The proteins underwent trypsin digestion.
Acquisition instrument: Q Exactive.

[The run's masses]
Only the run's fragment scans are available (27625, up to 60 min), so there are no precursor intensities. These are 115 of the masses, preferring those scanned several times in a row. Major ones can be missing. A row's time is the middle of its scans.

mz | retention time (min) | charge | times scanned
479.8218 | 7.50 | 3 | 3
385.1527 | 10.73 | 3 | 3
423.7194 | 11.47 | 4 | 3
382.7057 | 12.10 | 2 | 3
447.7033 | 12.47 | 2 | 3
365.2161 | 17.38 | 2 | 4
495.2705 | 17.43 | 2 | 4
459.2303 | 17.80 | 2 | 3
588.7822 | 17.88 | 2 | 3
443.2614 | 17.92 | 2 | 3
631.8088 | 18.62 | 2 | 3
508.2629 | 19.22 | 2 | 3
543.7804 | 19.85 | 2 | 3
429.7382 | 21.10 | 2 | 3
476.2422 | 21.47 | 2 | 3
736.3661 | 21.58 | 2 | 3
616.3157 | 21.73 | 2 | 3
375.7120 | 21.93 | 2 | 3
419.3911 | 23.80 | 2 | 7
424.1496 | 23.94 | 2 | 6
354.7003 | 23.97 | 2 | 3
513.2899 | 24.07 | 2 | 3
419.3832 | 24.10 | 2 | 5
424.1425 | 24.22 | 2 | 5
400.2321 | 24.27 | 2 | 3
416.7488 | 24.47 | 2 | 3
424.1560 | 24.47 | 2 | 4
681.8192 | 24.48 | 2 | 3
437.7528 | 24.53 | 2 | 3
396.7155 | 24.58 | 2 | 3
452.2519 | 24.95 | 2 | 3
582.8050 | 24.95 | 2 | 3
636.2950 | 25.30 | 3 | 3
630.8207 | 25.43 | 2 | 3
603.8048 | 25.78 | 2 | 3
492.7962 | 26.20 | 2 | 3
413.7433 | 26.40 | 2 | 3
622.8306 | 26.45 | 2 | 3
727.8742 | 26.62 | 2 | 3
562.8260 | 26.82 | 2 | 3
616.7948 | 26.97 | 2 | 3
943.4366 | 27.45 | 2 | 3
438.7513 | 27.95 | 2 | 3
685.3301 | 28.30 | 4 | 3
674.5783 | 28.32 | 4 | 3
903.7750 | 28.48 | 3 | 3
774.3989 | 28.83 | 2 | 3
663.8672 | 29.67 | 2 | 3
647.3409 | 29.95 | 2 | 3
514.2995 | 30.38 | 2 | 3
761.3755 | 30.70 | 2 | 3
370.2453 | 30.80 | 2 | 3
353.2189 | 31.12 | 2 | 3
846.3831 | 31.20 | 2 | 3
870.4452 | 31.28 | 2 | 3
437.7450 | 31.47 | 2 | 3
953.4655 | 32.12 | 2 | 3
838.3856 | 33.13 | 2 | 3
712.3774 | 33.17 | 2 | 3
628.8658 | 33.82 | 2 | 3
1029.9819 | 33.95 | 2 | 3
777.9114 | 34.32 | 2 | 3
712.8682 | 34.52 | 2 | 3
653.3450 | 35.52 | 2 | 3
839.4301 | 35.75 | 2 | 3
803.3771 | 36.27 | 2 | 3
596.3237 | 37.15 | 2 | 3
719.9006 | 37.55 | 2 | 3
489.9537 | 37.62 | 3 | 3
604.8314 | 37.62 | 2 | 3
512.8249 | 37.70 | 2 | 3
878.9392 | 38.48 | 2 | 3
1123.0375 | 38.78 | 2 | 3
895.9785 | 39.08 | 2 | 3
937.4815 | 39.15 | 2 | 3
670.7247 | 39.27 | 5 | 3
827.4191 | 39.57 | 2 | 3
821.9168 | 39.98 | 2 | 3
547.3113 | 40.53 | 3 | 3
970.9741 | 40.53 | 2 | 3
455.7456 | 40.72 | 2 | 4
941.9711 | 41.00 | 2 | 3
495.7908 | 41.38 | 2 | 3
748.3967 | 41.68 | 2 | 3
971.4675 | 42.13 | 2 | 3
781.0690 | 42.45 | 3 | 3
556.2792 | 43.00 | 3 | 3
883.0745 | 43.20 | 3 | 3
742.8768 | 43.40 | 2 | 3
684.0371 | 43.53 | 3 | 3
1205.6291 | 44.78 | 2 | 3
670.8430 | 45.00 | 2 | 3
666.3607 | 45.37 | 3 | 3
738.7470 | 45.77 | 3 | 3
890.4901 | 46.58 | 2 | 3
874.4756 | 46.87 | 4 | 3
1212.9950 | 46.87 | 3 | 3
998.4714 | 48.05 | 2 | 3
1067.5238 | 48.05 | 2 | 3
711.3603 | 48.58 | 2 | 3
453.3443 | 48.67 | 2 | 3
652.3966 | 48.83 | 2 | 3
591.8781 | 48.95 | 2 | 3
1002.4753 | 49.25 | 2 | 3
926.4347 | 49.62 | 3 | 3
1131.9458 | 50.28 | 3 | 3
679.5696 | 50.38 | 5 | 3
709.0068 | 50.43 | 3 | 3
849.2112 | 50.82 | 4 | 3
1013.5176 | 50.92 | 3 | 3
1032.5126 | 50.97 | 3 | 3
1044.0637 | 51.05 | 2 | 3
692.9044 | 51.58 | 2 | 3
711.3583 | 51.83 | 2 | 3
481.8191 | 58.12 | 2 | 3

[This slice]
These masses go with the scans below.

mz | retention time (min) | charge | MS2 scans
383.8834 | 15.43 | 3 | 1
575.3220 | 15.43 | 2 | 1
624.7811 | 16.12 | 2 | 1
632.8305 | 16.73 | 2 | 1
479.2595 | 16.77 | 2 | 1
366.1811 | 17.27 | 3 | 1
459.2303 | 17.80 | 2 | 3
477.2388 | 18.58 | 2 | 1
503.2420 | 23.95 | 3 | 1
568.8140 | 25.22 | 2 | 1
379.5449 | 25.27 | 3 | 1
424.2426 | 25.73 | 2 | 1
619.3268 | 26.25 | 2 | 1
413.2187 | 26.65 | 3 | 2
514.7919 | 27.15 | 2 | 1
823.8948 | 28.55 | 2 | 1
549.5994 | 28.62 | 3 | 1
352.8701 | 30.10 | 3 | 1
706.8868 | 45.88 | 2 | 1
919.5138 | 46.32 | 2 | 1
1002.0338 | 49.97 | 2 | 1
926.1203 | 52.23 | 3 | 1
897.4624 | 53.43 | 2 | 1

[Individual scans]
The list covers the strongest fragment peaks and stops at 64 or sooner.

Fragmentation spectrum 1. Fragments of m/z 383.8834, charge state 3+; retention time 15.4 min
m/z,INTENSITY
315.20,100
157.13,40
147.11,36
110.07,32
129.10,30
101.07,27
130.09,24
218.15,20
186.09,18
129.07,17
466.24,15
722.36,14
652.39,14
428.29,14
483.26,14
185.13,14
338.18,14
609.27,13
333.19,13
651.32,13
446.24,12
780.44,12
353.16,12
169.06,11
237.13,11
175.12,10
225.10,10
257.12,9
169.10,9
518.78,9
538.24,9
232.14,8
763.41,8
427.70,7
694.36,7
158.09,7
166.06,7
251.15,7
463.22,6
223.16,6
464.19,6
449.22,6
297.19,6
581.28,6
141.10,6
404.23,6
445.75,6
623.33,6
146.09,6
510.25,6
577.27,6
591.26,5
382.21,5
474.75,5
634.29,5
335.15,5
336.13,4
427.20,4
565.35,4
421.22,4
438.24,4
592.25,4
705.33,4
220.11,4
Call: LAGQQSHIPAK, 99%
Peaks accounted for: y1 (147.11); y2 (218.15); y3 (315.20); y4 (428.29); y5 (565.35); y7 (780.44); y9^2+ (483.26); y10^2+ (518.78); b2 (185.13); b7 (722.36); y1-H2O (129.10); y1-NH3 (130.09); y3-H2O (297.19); y7-NH3 (763.41); y7-NH3^2+ (382.21); y8-H2O^2+ (445.75); y8-NH3^2+ (446.24); y9-NH3^2+ (474.75); b7-NH3 (705.33); a2 (157.13); a7 (694.36); internal-AG (129.07); internal-PA-CO (141.10); internal-GQ-CO (158.09); internal-PA (169.10); internal-GQ (186.09); internal-HI-CO (223.16); internal-SH (225.10); internal-HI (251.15); internal-QQ (257.12); internal-QSH-H2O (335.15); internal-SHI (338.18); internal-QSH (353.16); internal-QSHI (466.24); imm Q (101.07); imm H (110.07)

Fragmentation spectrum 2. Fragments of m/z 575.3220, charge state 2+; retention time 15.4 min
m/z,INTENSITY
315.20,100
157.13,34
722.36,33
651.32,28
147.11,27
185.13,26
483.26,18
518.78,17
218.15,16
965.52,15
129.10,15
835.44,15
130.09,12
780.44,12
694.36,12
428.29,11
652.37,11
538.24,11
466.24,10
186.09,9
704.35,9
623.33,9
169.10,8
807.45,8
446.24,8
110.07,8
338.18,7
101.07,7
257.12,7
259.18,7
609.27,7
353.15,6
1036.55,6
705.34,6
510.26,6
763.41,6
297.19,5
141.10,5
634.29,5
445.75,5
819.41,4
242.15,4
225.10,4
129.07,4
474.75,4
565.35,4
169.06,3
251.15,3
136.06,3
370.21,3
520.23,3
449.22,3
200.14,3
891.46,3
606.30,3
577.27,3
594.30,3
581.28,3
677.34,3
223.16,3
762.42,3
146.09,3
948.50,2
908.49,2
Same neutral mass as scan 1, in a different charge state and at about the same time. The peaks in common include scan 1's y1, y2, y3, y4, y5, y7, y9^2+ and y10^2+.
Call: LAGQQSHIPAK, 99%
Peaks accounted for: y1 (147.11); y2 (218.15); y3 (315.20); y4 (428.29); y5 (565.35); y6 (652.37); y7 (780.44); y8 (908.49); y9 (965.52); y9^2+ (483.26); y10 (1036.55); y10^2+ (518.78); b2 (185.13); b3 (242.15); b4 (370.21); b7 (722.36); b8 (835.44); y1-H2O (129.10); y1-NH3 (130.09); y2-H2O (200.14); y3-H2O (297.19); y7-H2O (762.42); y7-NH3 (763.41); y8-H2O^2+ (445.75); y8-NH3^2+ (446.24); y9-NH3^2+ (474.75); b7-H2O (704.35); b7-NH3 (705.34); a2 (157.13); a7 (694.36); a8 (807.45); internal-AG (129.07); internal-PA-CO (141.10); internal-PA (169.10); internal-GQ (186.09); internal-HI-CO (223.16); internal-SH (225.10); internal-HI (251.15); internal-QQ (257.12); internal-SHI (338.18); internal-QSH (353.15); internal-QSHI (466.24); imm Q (101.07); imm H (110.07)

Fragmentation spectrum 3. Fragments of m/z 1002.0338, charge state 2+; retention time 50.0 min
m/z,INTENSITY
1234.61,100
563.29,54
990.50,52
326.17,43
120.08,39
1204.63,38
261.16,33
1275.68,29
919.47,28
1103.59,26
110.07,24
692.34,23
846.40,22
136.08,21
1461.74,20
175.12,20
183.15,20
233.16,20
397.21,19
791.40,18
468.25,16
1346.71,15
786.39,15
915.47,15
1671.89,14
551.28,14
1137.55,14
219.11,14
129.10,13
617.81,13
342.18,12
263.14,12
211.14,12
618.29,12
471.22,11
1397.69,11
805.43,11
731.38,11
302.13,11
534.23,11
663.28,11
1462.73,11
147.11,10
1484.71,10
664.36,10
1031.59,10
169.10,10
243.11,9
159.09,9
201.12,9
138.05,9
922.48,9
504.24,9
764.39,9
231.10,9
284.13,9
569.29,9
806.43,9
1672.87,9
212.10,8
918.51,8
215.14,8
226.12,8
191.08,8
Call: LFAPLDAATLAQVEPQYR, 99%
Peaks accounted for: y1 (175.12); y4 (563.29); y5 (692.34); y6 (791.40); y7 (919.47); y8 (990.50); y9 (1103.59); y10 (1204.63); y11 (1275.68); y12 (1346.71); y13 (1461.74); y13^2+ (731.38); y15 (1671.89); b2 (261.16); a2 (233.16); internal-AP (169.10); internal-PL-CO (183.15); internal-PL (211.14); internal-TL (215.14); internal-FA (219.11); internal-PQ (226.12); internal-PLD (326.17); internal-APLD (397.21); internal-PLDAA (468.25); imm F (120.08); imm Y (136.08)

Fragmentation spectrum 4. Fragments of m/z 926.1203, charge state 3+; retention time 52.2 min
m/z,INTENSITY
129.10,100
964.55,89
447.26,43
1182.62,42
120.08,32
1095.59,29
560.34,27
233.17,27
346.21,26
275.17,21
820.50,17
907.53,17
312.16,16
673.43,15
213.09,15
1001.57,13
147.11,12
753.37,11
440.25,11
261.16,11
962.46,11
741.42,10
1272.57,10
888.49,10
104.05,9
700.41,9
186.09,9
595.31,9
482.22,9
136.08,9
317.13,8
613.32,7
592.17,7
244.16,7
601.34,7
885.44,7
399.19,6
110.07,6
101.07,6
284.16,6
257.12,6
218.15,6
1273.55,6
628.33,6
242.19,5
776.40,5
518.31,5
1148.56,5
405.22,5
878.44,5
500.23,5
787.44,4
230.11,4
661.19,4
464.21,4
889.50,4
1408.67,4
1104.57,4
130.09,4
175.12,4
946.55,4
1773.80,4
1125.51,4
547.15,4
Call: FIKPDVSTICMGQACSMGSFLLTAGAK, 99%
Peaks accounted for: y1 (147.11); y2 (218.15); y3 (275.17); y4 (346.21); y5 (447.26); y6 (560.34); y7 (673.43); y8 (820.50); y9 (907.53); y10 (964.55); y11 (1095.59); y12 (1182.62); b2 (261.16); b5 (601.34); b6 (700.41); b7 (787.44); b8 (888.49); b9 (1001.57); b10 (1104.57); y1-H2O (129.10); y1-NH3 (130.09); a2 (233.17); internal-GQ (186.09); internal-PD (213.09); internal-TAG (230.11); internal-IK (242.19); internal-GQA (257.12); internal-PDV (312.16); internal-MGQ (317.13); internal-PDVS (399.19); internal-KPDV (440.25); internal-PDVSTI (613.32); imm Q (101.07); imm M (104.05); imm F (120.08)

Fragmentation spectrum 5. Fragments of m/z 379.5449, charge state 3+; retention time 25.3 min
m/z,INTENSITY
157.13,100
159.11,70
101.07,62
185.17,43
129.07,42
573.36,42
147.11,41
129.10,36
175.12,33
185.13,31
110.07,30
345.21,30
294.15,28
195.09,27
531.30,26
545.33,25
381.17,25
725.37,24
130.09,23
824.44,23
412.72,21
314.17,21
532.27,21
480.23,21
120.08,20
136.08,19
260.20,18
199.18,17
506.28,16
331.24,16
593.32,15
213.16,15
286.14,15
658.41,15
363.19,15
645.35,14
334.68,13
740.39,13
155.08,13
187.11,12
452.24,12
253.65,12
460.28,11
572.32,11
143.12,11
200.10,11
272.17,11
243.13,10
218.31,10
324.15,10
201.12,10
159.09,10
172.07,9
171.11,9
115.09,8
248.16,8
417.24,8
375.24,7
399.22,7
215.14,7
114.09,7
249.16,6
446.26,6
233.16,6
Call: GAAIVGHWPTK, 99%
Peaks accounted for: y1 (147.11); y2 (248.16); y3 (345.21); y4 (531.30); y5^2+ (334.68); y6 (725.37); y6^2+ (363.19); y7 (824.44); y7^2+ (412.72); b2 (129.07); b3 (200.10); y1-H2O (129.10); y1-NH3 (130.09); a2 (101.07); internal-VGH (294.15); internal-GHW (381.17); internal-VGHW (480.23); imm H (110.07); imm W (159.09)

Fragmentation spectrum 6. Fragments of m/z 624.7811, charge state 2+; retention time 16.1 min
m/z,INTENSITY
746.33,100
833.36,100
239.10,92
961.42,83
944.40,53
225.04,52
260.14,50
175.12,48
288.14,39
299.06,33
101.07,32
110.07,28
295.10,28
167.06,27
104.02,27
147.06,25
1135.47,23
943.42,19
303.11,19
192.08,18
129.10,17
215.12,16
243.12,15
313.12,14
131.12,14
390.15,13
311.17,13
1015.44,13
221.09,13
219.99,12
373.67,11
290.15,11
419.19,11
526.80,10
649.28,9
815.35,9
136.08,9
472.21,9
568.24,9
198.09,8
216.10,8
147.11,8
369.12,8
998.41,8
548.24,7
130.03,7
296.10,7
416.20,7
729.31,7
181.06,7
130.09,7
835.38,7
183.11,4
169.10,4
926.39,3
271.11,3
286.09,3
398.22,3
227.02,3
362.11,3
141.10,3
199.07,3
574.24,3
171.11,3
Call: IC(pam)QSPTEEDR, 99%
Peaks accounted for: y1 (175.12); y2 (290.15); y3 (419.19); y4 (548.24); y5 (649.28); y6 (746.33); y6^2+ (373.67); y7 (833.36); y8 (961.42); y9 (1135.47); y9^2+ (568.24); b2 (288.14); b3 (416.20); y6-NH3 (729.31); y7-H2O (815.35); y8-H2O (943.42); y8-NH3 (944.40); y8-H2O^2+ (472.21); a2 (260.14); internal-QS (216.10); internal-C(pam)Q (303.11); imm Q (101.07)

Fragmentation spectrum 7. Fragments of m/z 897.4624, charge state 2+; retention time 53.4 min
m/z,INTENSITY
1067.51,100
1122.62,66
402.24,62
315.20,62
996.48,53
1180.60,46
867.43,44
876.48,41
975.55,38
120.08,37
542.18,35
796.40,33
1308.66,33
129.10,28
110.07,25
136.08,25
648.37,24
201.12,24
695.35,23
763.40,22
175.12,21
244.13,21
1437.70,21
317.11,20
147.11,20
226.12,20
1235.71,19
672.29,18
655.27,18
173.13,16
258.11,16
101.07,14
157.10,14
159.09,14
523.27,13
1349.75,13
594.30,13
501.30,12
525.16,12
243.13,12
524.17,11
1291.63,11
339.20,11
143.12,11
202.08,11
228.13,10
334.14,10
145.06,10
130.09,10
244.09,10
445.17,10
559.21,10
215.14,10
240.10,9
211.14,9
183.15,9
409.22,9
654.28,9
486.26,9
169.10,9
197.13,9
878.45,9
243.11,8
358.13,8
Call: SGGDQNLFVLDFVSPAK, 99%
Peaks accounted for: y1 (147.11); y3 (315.20); y4 (402.24); y5 (501.30); y6 (648.37); y7 (763.40); y8 (876.48); y9 (975.55); y10 (1122.62); y11 (1235.71); y12 (1349.75); b2 (145.06); b3 (202.08); b4 (317.11); b5 (445.17); b6 (559.21); b7 (672.29); y1-H2O (129.10); y1-NH3 (130.09); y2-NH3 (201.12); b6-NH3 (542.18); b7-H2O (654.28); b7-NH3 (655.27); internal-PA (169.10); internal-NL (228.13); internal-QN (243.11); internal-DQ (244.09); internal-DQN (358.13); imm Q (101.07); imm F (120.08)

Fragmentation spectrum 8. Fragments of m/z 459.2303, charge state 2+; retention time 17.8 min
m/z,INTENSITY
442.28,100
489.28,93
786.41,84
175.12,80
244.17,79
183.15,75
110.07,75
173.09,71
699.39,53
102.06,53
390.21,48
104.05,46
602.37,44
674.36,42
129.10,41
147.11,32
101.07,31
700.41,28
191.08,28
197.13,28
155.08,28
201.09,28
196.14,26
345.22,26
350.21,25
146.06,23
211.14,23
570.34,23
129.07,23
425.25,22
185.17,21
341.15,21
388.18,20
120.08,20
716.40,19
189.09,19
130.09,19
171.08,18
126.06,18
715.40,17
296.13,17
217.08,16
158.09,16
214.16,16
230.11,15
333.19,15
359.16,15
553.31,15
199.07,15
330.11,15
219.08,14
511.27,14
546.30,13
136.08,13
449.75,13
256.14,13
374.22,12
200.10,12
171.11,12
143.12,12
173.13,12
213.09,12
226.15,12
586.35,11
Call: MSEQPGIR, 99%
Peaks accounted for: y1 (175.12); y3 (345.22); y4 (442.28); y5 (570.34); y7 (786.41); b2 (219.08); y1-NH3 (158.09); y4-NH3 (425.25); y5-NH3 (553.31); b3-H2O (330.11); a2 (191.08); imm Q (101.07); imm E (102.06); imm M (104.05)

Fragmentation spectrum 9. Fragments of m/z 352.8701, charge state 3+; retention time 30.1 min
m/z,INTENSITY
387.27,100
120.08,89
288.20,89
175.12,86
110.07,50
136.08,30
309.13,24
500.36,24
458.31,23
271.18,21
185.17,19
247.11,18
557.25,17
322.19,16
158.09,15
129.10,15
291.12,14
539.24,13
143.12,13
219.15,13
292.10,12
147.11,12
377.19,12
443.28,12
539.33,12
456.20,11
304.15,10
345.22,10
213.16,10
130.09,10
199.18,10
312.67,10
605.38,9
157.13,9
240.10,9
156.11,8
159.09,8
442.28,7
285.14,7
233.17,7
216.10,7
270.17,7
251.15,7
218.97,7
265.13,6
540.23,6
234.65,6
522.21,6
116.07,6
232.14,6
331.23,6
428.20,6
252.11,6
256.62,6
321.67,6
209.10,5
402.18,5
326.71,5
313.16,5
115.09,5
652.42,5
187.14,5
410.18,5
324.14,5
Call: GNHFTLVLR, 99%
Peaks accounted for: y1 (175.12); y2 (288.20); y3 (387.27); y4 (500.36); b3 (309.13); b4 (456.20); b5 (557.25); y1-NH3 (158.09); y2-NH3 (271.18); b3-H2O (291.12); b3-NH3 (292.10); b5-H2O (539.24); a4 (428.20); internal-LV-CO (185.17); internal-LV (213.16); internal-NH (252.11); internal-HF (285.14); imm H (110.07); imm F (120.08)

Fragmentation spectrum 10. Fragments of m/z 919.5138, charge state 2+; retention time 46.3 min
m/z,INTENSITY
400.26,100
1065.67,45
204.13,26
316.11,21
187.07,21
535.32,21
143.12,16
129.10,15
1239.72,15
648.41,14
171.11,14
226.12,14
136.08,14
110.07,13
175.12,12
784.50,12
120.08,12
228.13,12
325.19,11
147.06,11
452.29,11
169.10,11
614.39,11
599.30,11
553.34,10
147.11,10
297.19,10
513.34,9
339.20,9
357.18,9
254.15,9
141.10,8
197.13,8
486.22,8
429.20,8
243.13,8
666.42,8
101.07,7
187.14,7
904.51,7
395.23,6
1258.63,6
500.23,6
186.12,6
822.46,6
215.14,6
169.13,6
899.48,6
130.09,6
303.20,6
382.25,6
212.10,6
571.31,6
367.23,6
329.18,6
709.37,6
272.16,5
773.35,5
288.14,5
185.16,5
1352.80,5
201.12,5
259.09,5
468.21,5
Call: AVGEELC(pam)PALGITIPVGK, 99%
Peaks accounted for: y1 (147.11); y2 (204.13); y3 (303.20); y4 (400.26); y5 (513.34); y6 (614.39); y8 (784.50); y11 (1065.67); y12 (1239.72); y13 (1352.80); b2 (171.11); b3 (228.13); b4 (357.18); b5 (486.22); b6 (599.30); b7 (773.35); y1-H2O (129.10); y1-NH3 (130.09); y2-H2O (186.12); y4-H2O (382.25); b5-H2O (468.21); a2 (143.12); a4 (329.18); a6 (571.31); internal-PA-CO (141.10); internal-PA (169.10); internal-PV-CO (169.13); internal-GE (187.07); internal-IT-CO (187.14); internal-PV (197.13); internal-IT (215.14); internal-EL (243.13); internal-PVG (254.15); internal-EE (259.09); internal-GIT (272.16); internal-LC(pam) (288.14); internal-GEE (316.11); internal-PALG (339.20); internal-IPVG (367.23); internal-GEEL (429.20); internal-PALGIT (553.34)

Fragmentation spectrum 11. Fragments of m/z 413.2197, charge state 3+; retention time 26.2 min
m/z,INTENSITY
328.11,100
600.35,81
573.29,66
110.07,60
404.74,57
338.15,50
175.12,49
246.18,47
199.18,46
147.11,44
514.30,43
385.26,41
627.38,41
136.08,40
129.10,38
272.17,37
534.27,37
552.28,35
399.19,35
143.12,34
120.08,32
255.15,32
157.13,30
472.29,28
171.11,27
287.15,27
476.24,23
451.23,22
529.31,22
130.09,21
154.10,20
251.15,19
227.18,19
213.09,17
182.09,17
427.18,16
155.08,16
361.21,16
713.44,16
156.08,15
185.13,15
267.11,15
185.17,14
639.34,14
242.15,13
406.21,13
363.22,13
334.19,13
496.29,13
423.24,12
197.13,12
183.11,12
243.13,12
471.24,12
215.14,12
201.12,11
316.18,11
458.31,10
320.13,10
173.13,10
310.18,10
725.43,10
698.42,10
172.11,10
Call: AEHLTLPDDVK, 99%
Peaks accounted for: y1 (147.11); y2 (246.18); y3 (361.21); y4 (476.24); y5 (573.29); y5^2+ (287.15); b3 (338.15); b4 (451.23); b5 (552.28); y1-H2O (129.10); y1-NH3 (130.09); b3-H2O (320.13); b5-H2O (534.27); a4 (423.24); internal-PDD (328.11); internal-PDDV (427.18); imm H (110.07)
Probably mixed in: QALELPR, charge 2, m/z 413.74; its peaks: y1 (175.12); y2 (272.17); y3 (385.26); y4 (514.30); y5 (627.38); y6 (698.42)

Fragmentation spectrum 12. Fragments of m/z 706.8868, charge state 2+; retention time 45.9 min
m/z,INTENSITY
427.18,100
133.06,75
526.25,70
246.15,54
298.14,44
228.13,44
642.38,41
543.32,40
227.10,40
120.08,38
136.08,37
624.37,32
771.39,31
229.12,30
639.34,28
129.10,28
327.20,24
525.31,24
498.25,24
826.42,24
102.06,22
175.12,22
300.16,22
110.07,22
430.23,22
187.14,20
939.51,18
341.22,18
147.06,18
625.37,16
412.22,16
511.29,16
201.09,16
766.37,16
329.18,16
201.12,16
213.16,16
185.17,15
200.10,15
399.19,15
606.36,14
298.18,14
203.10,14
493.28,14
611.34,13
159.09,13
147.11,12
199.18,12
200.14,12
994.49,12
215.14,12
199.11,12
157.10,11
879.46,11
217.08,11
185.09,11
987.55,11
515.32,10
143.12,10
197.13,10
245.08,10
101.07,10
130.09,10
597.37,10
Call: TTINLVPEAEVLN, 99%
Peaks accounted for: y1 (133.06); y2 (246.15); y7 (771.39); b2 (203.10); b4 (430.23); b5 (543.32); b6 (642.38); b9 (939.51); y2-H2O (228.13); y2-NH3 (229.12); y3-H2O (327.20); b2-H2O (185.09); b3-H2O (298.18); b4-H2O (412.22); b5-H2O (525.31); b6-H2O (624.37); a5 (515.32); internal-PEA (298.14); internal-AEV (300.16); internal-TIN (329.18); internal-INL (341.22); internal-PEAE (427.18); internal-PEAEVL (639.34); imm E (102.06)

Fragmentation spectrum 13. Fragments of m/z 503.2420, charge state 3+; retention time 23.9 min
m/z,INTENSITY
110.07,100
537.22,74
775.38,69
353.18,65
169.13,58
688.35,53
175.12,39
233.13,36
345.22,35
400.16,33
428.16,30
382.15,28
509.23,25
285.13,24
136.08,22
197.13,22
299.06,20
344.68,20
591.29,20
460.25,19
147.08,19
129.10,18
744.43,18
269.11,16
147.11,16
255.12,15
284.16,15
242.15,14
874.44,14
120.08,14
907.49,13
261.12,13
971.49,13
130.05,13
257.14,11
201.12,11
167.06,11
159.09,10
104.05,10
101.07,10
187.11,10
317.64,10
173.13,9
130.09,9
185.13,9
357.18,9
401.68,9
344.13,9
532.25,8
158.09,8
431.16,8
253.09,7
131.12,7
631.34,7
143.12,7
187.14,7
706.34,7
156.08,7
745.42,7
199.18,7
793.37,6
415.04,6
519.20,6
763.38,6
Call: HFDHPVSPMDVAR, 99%
Peaks accounted for: y1 (175.12); y3 (345.22); y4 (460.25); y5 (591.29); y6 (688.35); y6^2+ (344.68); y7 (775.38); y8 (874.44); y9 (971.49); b2 (285.13); b3 (400.16); b4 (537.22); b4^2+ (269.11); b5^2+ (317.64); y1-NH3 (158.09); b3-H2O (382.15); b7-H2O^2+ (401.68); a2 (257.14); a4 (509.23); internal-PV-CO (169.13); internal-VS (187.11); internal-PV (197.13); internal-DH (253.09); internal-PVS (284.16); internal-PMD (344.13); internal-SPMD (431.16); imm M (104.05); imm H (110.07); imm F (120.08)

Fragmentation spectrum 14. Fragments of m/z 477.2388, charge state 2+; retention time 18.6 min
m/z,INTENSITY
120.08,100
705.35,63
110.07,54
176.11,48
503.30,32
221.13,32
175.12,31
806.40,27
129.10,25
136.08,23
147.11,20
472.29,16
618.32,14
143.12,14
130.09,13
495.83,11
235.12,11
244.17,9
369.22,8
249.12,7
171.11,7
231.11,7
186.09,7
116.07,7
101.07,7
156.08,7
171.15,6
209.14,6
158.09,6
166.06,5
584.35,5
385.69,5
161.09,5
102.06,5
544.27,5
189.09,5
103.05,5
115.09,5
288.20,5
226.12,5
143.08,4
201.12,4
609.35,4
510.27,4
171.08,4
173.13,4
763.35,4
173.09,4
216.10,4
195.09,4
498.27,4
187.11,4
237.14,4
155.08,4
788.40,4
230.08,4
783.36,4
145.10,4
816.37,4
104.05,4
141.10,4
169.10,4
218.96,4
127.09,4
Call: FTSDSQLR, 99%
Peaks accounted for: y1 (175.12); y2 (288.20); y4 (503.30); y5 (618.32); y6 (705.35); y7 (806.40); b2 (249.12); y1-NH3 (158.09); y7-H2O (788.40); b2-H2O (231.11); a2 (221.13); internal-TS-CO (161.09); internal-TS-H2O (171.08); internal-TS (189.09); internal-SQ (216.10); imm Q (101.07); imm F (120.08)

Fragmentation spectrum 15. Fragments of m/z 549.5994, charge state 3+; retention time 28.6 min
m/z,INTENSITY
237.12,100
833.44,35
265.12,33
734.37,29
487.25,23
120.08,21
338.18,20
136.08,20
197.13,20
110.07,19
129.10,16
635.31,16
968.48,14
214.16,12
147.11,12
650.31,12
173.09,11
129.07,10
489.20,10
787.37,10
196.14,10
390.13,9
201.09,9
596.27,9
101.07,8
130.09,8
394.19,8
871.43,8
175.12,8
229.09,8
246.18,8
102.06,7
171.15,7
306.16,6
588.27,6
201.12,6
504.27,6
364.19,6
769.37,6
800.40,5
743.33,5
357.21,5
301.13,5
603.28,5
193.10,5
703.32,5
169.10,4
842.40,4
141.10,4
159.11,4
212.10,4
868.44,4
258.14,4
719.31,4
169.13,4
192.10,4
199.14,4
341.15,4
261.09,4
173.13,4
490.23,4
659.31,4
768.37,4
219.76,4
Call: QIAEGDFVHYPNEK, 90%
Peaks accounted for: y1 (147.11); y4 (487.25); y5 (650.31); y6 (787.37); y6^2+ (394.19); y10^2+ (603.28); y12^2+ (703.32); y1-H2O (129.10); y1-NH3 (130.09); y2-H2O (258.14); y6-H2O (769.37); y7-H2O (868.44); b6-H2O (596.27); b7-H2O (743.33); b8-H2O (842.40); b9-H2O^2+ (490.23); a1 (101.07); a2 (214.16); internal-PNE (341.15); imm E (102.06); imm H (110.07); imm F (120.08); imm Y (136.08)

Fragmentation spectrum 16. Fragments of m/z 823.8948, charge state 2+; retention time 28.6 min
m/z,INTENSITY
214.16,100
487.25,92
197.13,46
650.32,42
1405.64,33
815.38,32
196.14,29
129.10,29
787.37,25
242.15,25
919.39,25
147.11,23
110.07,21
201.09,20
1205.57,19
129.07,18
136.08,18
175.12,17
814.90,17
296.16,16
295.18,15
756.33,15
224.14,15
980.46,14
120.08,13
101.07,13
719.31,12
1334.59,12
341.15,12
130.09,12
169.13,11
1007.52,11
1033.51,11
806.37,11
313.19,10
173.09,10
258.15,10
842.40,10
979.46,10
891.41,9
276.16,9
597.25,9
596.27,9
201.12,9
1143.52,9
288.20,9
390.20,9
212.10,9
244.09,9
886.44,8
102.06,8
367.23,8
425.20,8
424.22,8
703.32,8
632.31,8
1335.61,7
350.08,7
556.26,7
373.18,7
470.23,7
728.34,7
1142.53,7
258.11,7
The same neutral mass as scan 15, at another charge and at about the same time. Shared peaks include that scan's y1, y4, y5, y6 and y12^2+.
Call: QIAEGDFVHYPNEK, 99%
Peaks accounted for: y1 (147.11); y2 (276.16); y3 (390.20); y4 (487.25); y5 (650.32); y6 (787.37); y7 (886.44); y8 (1033.51); y10 (1205.57); y11 (1334.59); y12 (1405.64); y12^2+ (703.32); b2 (242.15); b3 (313.19); y1-H2O (129.10); y1-NH3 (130.09); y2-H2O (258.15); y3-NH3 (373.18); y4-NH3 (470.23); y5-H2O (632.31); b2-H2O (224.14); b3-H2O (295.18); b3-NH3 (296.16); b4-H2O (424.22); b4-NH3 (425.20); b6-H2O (596.27); b6-NH3 (597.25); b8-H2O (842.40); b9-H2O (979.46); b9-NH3 (980.46); b10-H2O (1142.53); b10-NH3 (1143.52); a1 (101.07); a2 (214.16); parent-H2O^2+ (814.90); parent-NH3^2+ (815.38); internal-AE-CO (173.09); internal-AE (201.09); internal-PN (212.10); internal-NE (244.09); internal-AEG (258.11); internal-PNE (341.15); imm E (102.06); imm H (110.07); imm F (120.08); imm Y (136.08)

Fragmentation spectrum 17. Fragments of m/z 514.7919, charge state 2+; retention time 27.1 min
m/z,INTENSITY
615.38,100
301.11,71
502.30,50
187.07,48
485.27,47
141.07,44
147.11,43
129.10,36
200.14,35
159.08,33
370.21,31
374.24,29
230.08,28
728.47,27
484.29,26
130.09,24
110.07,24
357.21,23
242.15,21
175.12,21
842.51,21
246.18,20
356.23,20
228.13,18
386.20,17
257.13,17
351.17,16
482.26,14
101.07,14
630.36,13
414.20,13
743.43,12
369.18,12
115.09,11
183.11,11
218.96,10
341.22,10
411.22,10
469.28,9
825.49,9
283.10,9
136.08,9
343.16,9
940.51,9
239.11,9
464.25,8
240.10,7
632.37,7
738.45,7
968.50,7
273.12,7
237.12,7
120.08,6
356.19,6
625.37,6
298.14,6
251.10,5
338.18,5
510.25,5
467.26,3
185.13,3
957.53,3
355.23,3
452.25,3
Call: ADNLLQQVK, 99%
Peaks accounted for: y1 (147.11); y2 (246.18); y3 (374.24); y4 (502.30); y5 (615.38); y6 (728.47); y7 (842.51); y8 (957.53); b2 (187.07); b3 (301.11); b4 (414.20); y1-H2O (129.10); y1-NH3 (130.09); y3-NH3 (357.21); y4-H2O (484.29); y4-NH3 (485.27); y7-NH3 (825.49); y8-NH3 (940.51); b3-H2O (283.10); a2 (159.08); a3 (273.12); a4 (386.20); internal-NL-CO (200.14); internal-NL (228.13); internal-DN (230.08); internal-LQ (242.15); internal-QQ (257.13); internal-NLL (341.22); internal-DNL (343.16); internal-LLQ (355.23); internal-QQV (356.19); internal-LQQ (370.21); internal-NLLQ (469.28); imm Q (101.07)

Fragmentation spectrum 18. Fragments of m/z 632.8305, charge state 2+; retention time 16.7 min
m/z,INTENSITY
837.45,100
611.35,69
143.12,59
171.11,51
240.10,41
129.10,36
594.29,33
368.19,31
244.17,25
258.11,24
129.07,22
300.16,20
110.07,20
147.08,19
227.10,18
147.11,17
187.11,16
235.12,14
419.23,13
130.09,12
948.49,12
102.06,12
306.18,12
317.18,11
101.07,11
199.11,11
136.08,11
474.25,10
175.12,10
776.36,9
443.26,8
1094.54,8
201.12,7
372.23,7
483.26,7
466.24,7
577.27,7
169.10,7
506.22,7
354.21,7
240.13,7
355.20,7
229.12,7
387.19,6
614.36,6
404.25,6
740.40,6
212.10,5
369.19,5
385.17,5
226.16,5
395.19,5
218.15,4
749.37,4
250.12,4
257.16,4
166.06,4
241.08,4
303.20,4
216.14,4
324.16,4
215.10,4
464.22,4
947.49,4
Call: AVEQPEPAAQPK, 99%
Peaks accounted for: y1 (147.11); y2 (244.17); y3 (372.23); y4 (443.26); y6 (611.35); y6^2+ (306.18); y7 (740.40); y8 (837.45); y8^2+ (419.23); y9^2+ (483.26); y10 (1094.54); b2 (171.11); b3 (300.16); y1-H2O (129.10); y1-NH3 (130.09); y2-H2O (226.16); y3-H2O (354.21); y3-NH3 (355.20); y9-H2O (947.49); y9-NH3 (948.49); y9-H2O^2+ (474.25); a2 (143.12); internal-PA (169.10); internal-PE-CO (199.11); internal-VE-CO (201.12); internal-PE (227.10); internal-VE (229.12); internal-EQ-H2O (240.10); internal-PAA (240.13); internal-EQ (258.11); internal-PEP (324.16); internal-PAAQ (368.19); internal-PEPA (395.19); internal-PEPAAQ (594.29); imm Q (101.07); imm E (102.06)

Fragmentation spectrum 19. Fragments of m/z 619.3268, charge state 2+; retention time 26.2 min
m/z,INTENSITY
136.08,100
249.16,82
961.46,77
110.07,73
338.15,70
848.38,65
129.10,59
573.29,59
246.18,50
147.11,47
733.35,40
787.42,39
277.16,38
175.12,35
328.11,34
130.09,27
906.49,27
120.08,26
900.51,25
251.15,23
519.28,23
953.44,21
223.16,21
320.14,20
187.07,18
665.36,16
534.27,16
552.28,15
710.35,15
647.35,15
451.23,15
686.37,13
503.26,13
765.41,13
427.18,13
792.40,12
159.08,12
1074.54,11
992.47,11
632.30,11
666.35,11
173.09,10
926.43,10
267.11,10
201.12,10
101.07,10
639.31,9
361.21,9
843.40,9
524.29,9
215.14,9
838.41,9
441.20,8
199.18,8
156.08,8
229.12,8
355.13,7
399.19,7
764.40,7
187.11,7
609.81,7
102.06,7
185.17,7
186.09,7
Same neutral mass as scan 11, at another charge and at about the same time. The peaks in common include scan 11's b3, b4, b5, y1, y2, y3 and y5.
Call: AEHLTLPDDVK, 99%
Peaks accounted for: y1 (147.11); y2 (246.18); y3 (361.21); y5 (573.29); y6 (686.37); y7 (787.42); y8 (900.51); y9^2+ (519.28); b3 (338.15); b4 (451.23); b5 (552.28); b6 (665.36); b9 (992.47); y1-H2O (129.10); y1-NH3 (130.09); b3-H2O (320.14); b5-H2O (534.27); b6-H2O (647.35); a2 (173.09); a5 (524.29); internal-PDD (328.11); internal-PDDV (427.18); internal-LPDD (441.20); imm E (102.06); imm H (110.07)
Probably mixed in: YLLDTEQAER, charge 2, m/z 619.31; its peaks: y1 (175.12); b2 (277.16); y4 (503.26); y5 (632.30); y6 (733.35); y7 (848.38); y8 (961.46); y9 (1074.54)

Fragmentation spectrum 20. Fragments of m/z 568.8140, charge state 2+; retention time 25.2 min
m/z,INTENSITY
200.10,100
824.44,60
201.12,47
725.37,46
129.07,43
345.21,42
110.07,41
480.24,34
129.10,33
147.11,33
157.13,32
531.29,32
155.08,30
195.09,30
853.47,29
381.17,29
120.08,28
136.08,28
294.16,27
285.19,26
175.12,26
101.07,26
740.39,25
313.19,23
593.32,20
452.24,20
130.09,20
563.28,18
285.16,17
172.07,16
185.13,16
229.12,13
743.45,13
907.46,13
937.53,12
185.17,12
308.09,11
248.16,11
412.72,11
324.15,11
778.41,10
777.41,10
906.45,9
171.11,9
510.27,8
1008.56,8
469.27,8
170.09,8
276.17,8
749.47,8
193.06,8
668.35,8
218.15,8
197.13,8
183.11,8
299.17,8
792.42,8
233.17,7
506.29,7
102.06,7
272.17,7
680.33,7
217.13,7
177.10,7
Same neutral mass as scan 5, in a different charge state and at about the same time. Recurring here: scan 5's b3, y1, y2, y3, y4, y6, y7 and y7^2+.
Call: GAAIVGHWPTK, 99%
Peaks accounted for: y1 (147.11); y2 (248.16); y3 (345.21); y4 (531.29); y5 (668.35); y6 (725.37); y7 (824.44); y7^2+ (412.72); y8 (937.53); y9 (1008.56); b2 (129.07); b3 (200.10); b4 (313.19); b8 (792.42); y1-H2O (129.10); y1-NH3 (130.09); a2 (101.07); a4 (285.19); internal-AI-CO (157.13); internal-AI (185.13); internal-GH (195.09); internal-VGH (294.16); internal-HW (324.15); internal-GHW (381.17); internal-VGHW (480.24); imm H (110.07)
Probably mixed in: NGIIFSPHPR, charge 2, m/z 569.31; its peaks: b2 (172.07); y1 (175.12); y2 (272.17); b3 (285.16); y4 (506.29); y5 (593.32); y6 (740.39); y7 (853.47)

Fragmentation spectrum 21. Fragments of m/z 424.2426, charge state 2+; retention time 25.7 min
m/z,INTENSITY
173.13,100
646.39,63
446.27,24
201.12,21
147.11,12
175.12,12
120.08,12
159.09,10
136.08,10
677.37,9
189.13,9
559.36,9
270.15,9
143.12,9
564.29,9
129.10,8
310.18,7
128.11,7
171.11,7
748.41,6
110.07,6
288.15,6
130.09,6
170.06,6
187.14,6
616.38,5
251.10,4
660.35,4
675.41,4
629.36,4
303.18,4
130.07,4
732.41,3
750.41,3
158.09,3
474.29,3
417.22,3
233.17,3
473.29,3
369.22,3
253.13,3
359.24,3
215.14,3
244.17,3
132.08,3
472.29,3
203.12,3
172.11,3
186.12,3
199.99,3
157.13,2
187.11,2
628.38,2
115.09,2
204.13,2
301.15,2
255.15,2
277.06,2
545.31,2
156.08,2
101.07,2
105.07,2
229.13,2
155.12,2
Call: VALFNQR, 95%
Peaks accounted for: y1 (175.12); y2 (303.18); y3 (417.22); y4 (564.29); y5 (677.37); y6 (748.41); b2 (171.11); b5 (545.31); y1-NH3 (158.09); y5-NH3 (660.35); a2 (143.12); imm Q (101.07); imm F (120.08)

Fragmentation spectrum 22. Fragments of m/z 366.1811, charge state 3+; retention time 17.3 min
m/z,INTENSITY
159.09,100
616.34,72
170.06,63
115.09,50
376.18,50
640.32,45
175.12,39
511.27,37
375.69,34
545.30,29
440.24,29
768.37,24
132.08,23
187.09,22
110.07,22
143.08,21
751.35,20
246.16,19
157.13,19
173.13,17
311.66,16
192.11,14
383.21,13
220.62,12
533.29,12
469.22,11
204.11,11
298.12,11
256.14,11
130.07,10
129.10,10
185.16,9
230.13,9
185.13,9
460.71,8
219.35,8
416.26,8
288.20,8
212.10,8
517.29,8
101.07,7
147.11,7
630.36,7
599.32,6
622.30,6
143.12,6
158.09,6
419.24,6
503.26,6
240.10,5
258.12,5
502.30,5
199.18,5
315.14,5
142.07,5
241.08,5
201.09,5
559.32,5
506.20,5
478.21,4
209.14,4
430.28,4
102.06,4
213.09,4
Call: AAWQEAGHAR, 99%
Peaks accounted for: y1 (175.12); y2 (246.16); y3 (383.21); y3^2+ (192.11); y4 (440.24); y4^2+ (220.62); y5 (511.27); y5^2+ (256.14); y6 (640.32); y7 (768.37); b2 (143.08); y1-NH3 (158.09); y6-H2O (622.30); y6-H2O^2+ (311.66); y7-NH3 (751.35); y7-H2O^2+ (375.69); y7-NH3^2+ (376.18); y8-NH3^2+ (469.22); a2 (115.09); internal-EA (201.09); internal-AW (258.12); internal-WQ (315.14); imm Q (101.07); imm E (102.06); imm H (110.07); imm W (159.09)

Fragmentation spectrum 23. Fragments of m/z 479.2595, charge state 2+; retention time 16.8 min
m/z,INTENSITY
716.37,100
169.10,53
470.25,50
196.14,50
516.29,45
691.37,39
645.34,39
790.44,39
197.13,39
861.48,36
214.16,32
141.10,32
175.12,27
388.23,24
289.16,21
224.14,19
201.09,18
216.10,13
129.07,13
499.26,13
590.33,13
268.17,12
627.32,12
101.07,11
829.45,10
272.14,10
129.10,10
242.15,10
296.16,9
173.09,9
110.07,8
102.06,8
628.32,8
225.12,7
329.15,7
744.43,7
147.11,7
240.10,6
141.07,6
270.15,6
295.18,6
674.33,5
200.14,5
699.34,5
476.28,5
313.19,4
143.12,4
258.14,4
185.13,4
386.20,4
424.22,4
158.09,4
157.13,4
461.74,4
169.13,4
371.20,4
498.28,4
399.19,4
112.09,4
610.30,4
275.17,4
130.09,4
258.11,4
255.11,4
Call: QLAEQVNR, 99%
Peaks accounted for: y1 (175.12); y2 (289.16); y3 (388.23); y4 (516.29); y5 (645.34); y6 (716.37); y7 (829.45); b2 (242.15); b3 (313.19); y1-NH3 (158.09); y2-NH3 (272.14); y3-NH3 (371.20); y4-H2O (498.28); y4-NH3 (499.26); y5-H2O (627.32); y6-NH3 (699.34); b2-H2O (224.14); b2-NH3 (225.12); b3-H2O (295.18); b3-NH3 (296.16); b4-H2O (424.22); a1 (101.07); a2 (214.16); parent-H2O^2+ (470.25); internal-LA-CO (157.13); internal-AE-CO (173.09); internal-LA (185.13); internal-AE (201.09); internal-EQ-H2O (240.10); internal-EQ (258.11); internal-AEQ (329.15); imm E (102.06); imm R-NH3 (112.09)

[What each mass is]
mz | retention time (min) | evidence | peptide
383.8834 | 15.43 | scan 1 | LAGQQSHIPAK
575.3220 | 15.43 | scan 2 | LAGQQSHIPAK
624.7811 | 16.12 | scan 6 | IC(pam)QSPTEEDR
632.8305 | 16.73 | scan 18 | AVEQPEPAAQPK
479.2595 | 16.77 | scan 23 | QLAEQVNR
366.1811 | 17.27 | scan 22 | AAWQEAGHAR
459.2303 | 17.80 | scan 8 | MSEQPGIR
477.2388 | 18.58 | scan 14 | FTSDSQLR
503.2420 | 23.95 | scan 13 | HFDHPVSPMDVAR
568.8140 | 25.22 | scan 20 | GAAIVGHWPTK
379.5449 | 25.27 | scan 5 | GAAIVGHWPTK
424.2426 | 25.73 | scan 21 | VALFNQR
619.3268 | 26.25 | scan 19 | AEHLTLPDDVK
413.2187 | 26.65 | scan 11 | AEHLTLPDDVK
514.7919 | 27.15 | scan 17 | ADNLLQQVK
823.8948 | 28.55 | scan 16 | QIAEGDFVHYPNEK
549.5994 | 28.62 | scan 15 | QIAEGDFVHYPNEK
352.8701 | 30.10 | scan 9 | GNHFTLVLR
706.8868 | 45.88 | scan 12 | TTINLVPEAEVLN
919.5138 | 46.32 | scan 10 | AVGEELC(pam)PALGITIPVGK
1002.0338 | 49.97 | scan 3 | LFAPLDAATLAQVEPQYR
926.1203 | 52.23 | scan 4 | FIKPDVSTICMGQACSMGSFLLTAGAK
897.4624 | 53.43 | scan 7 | SGGDQNLFVLDFVSPAK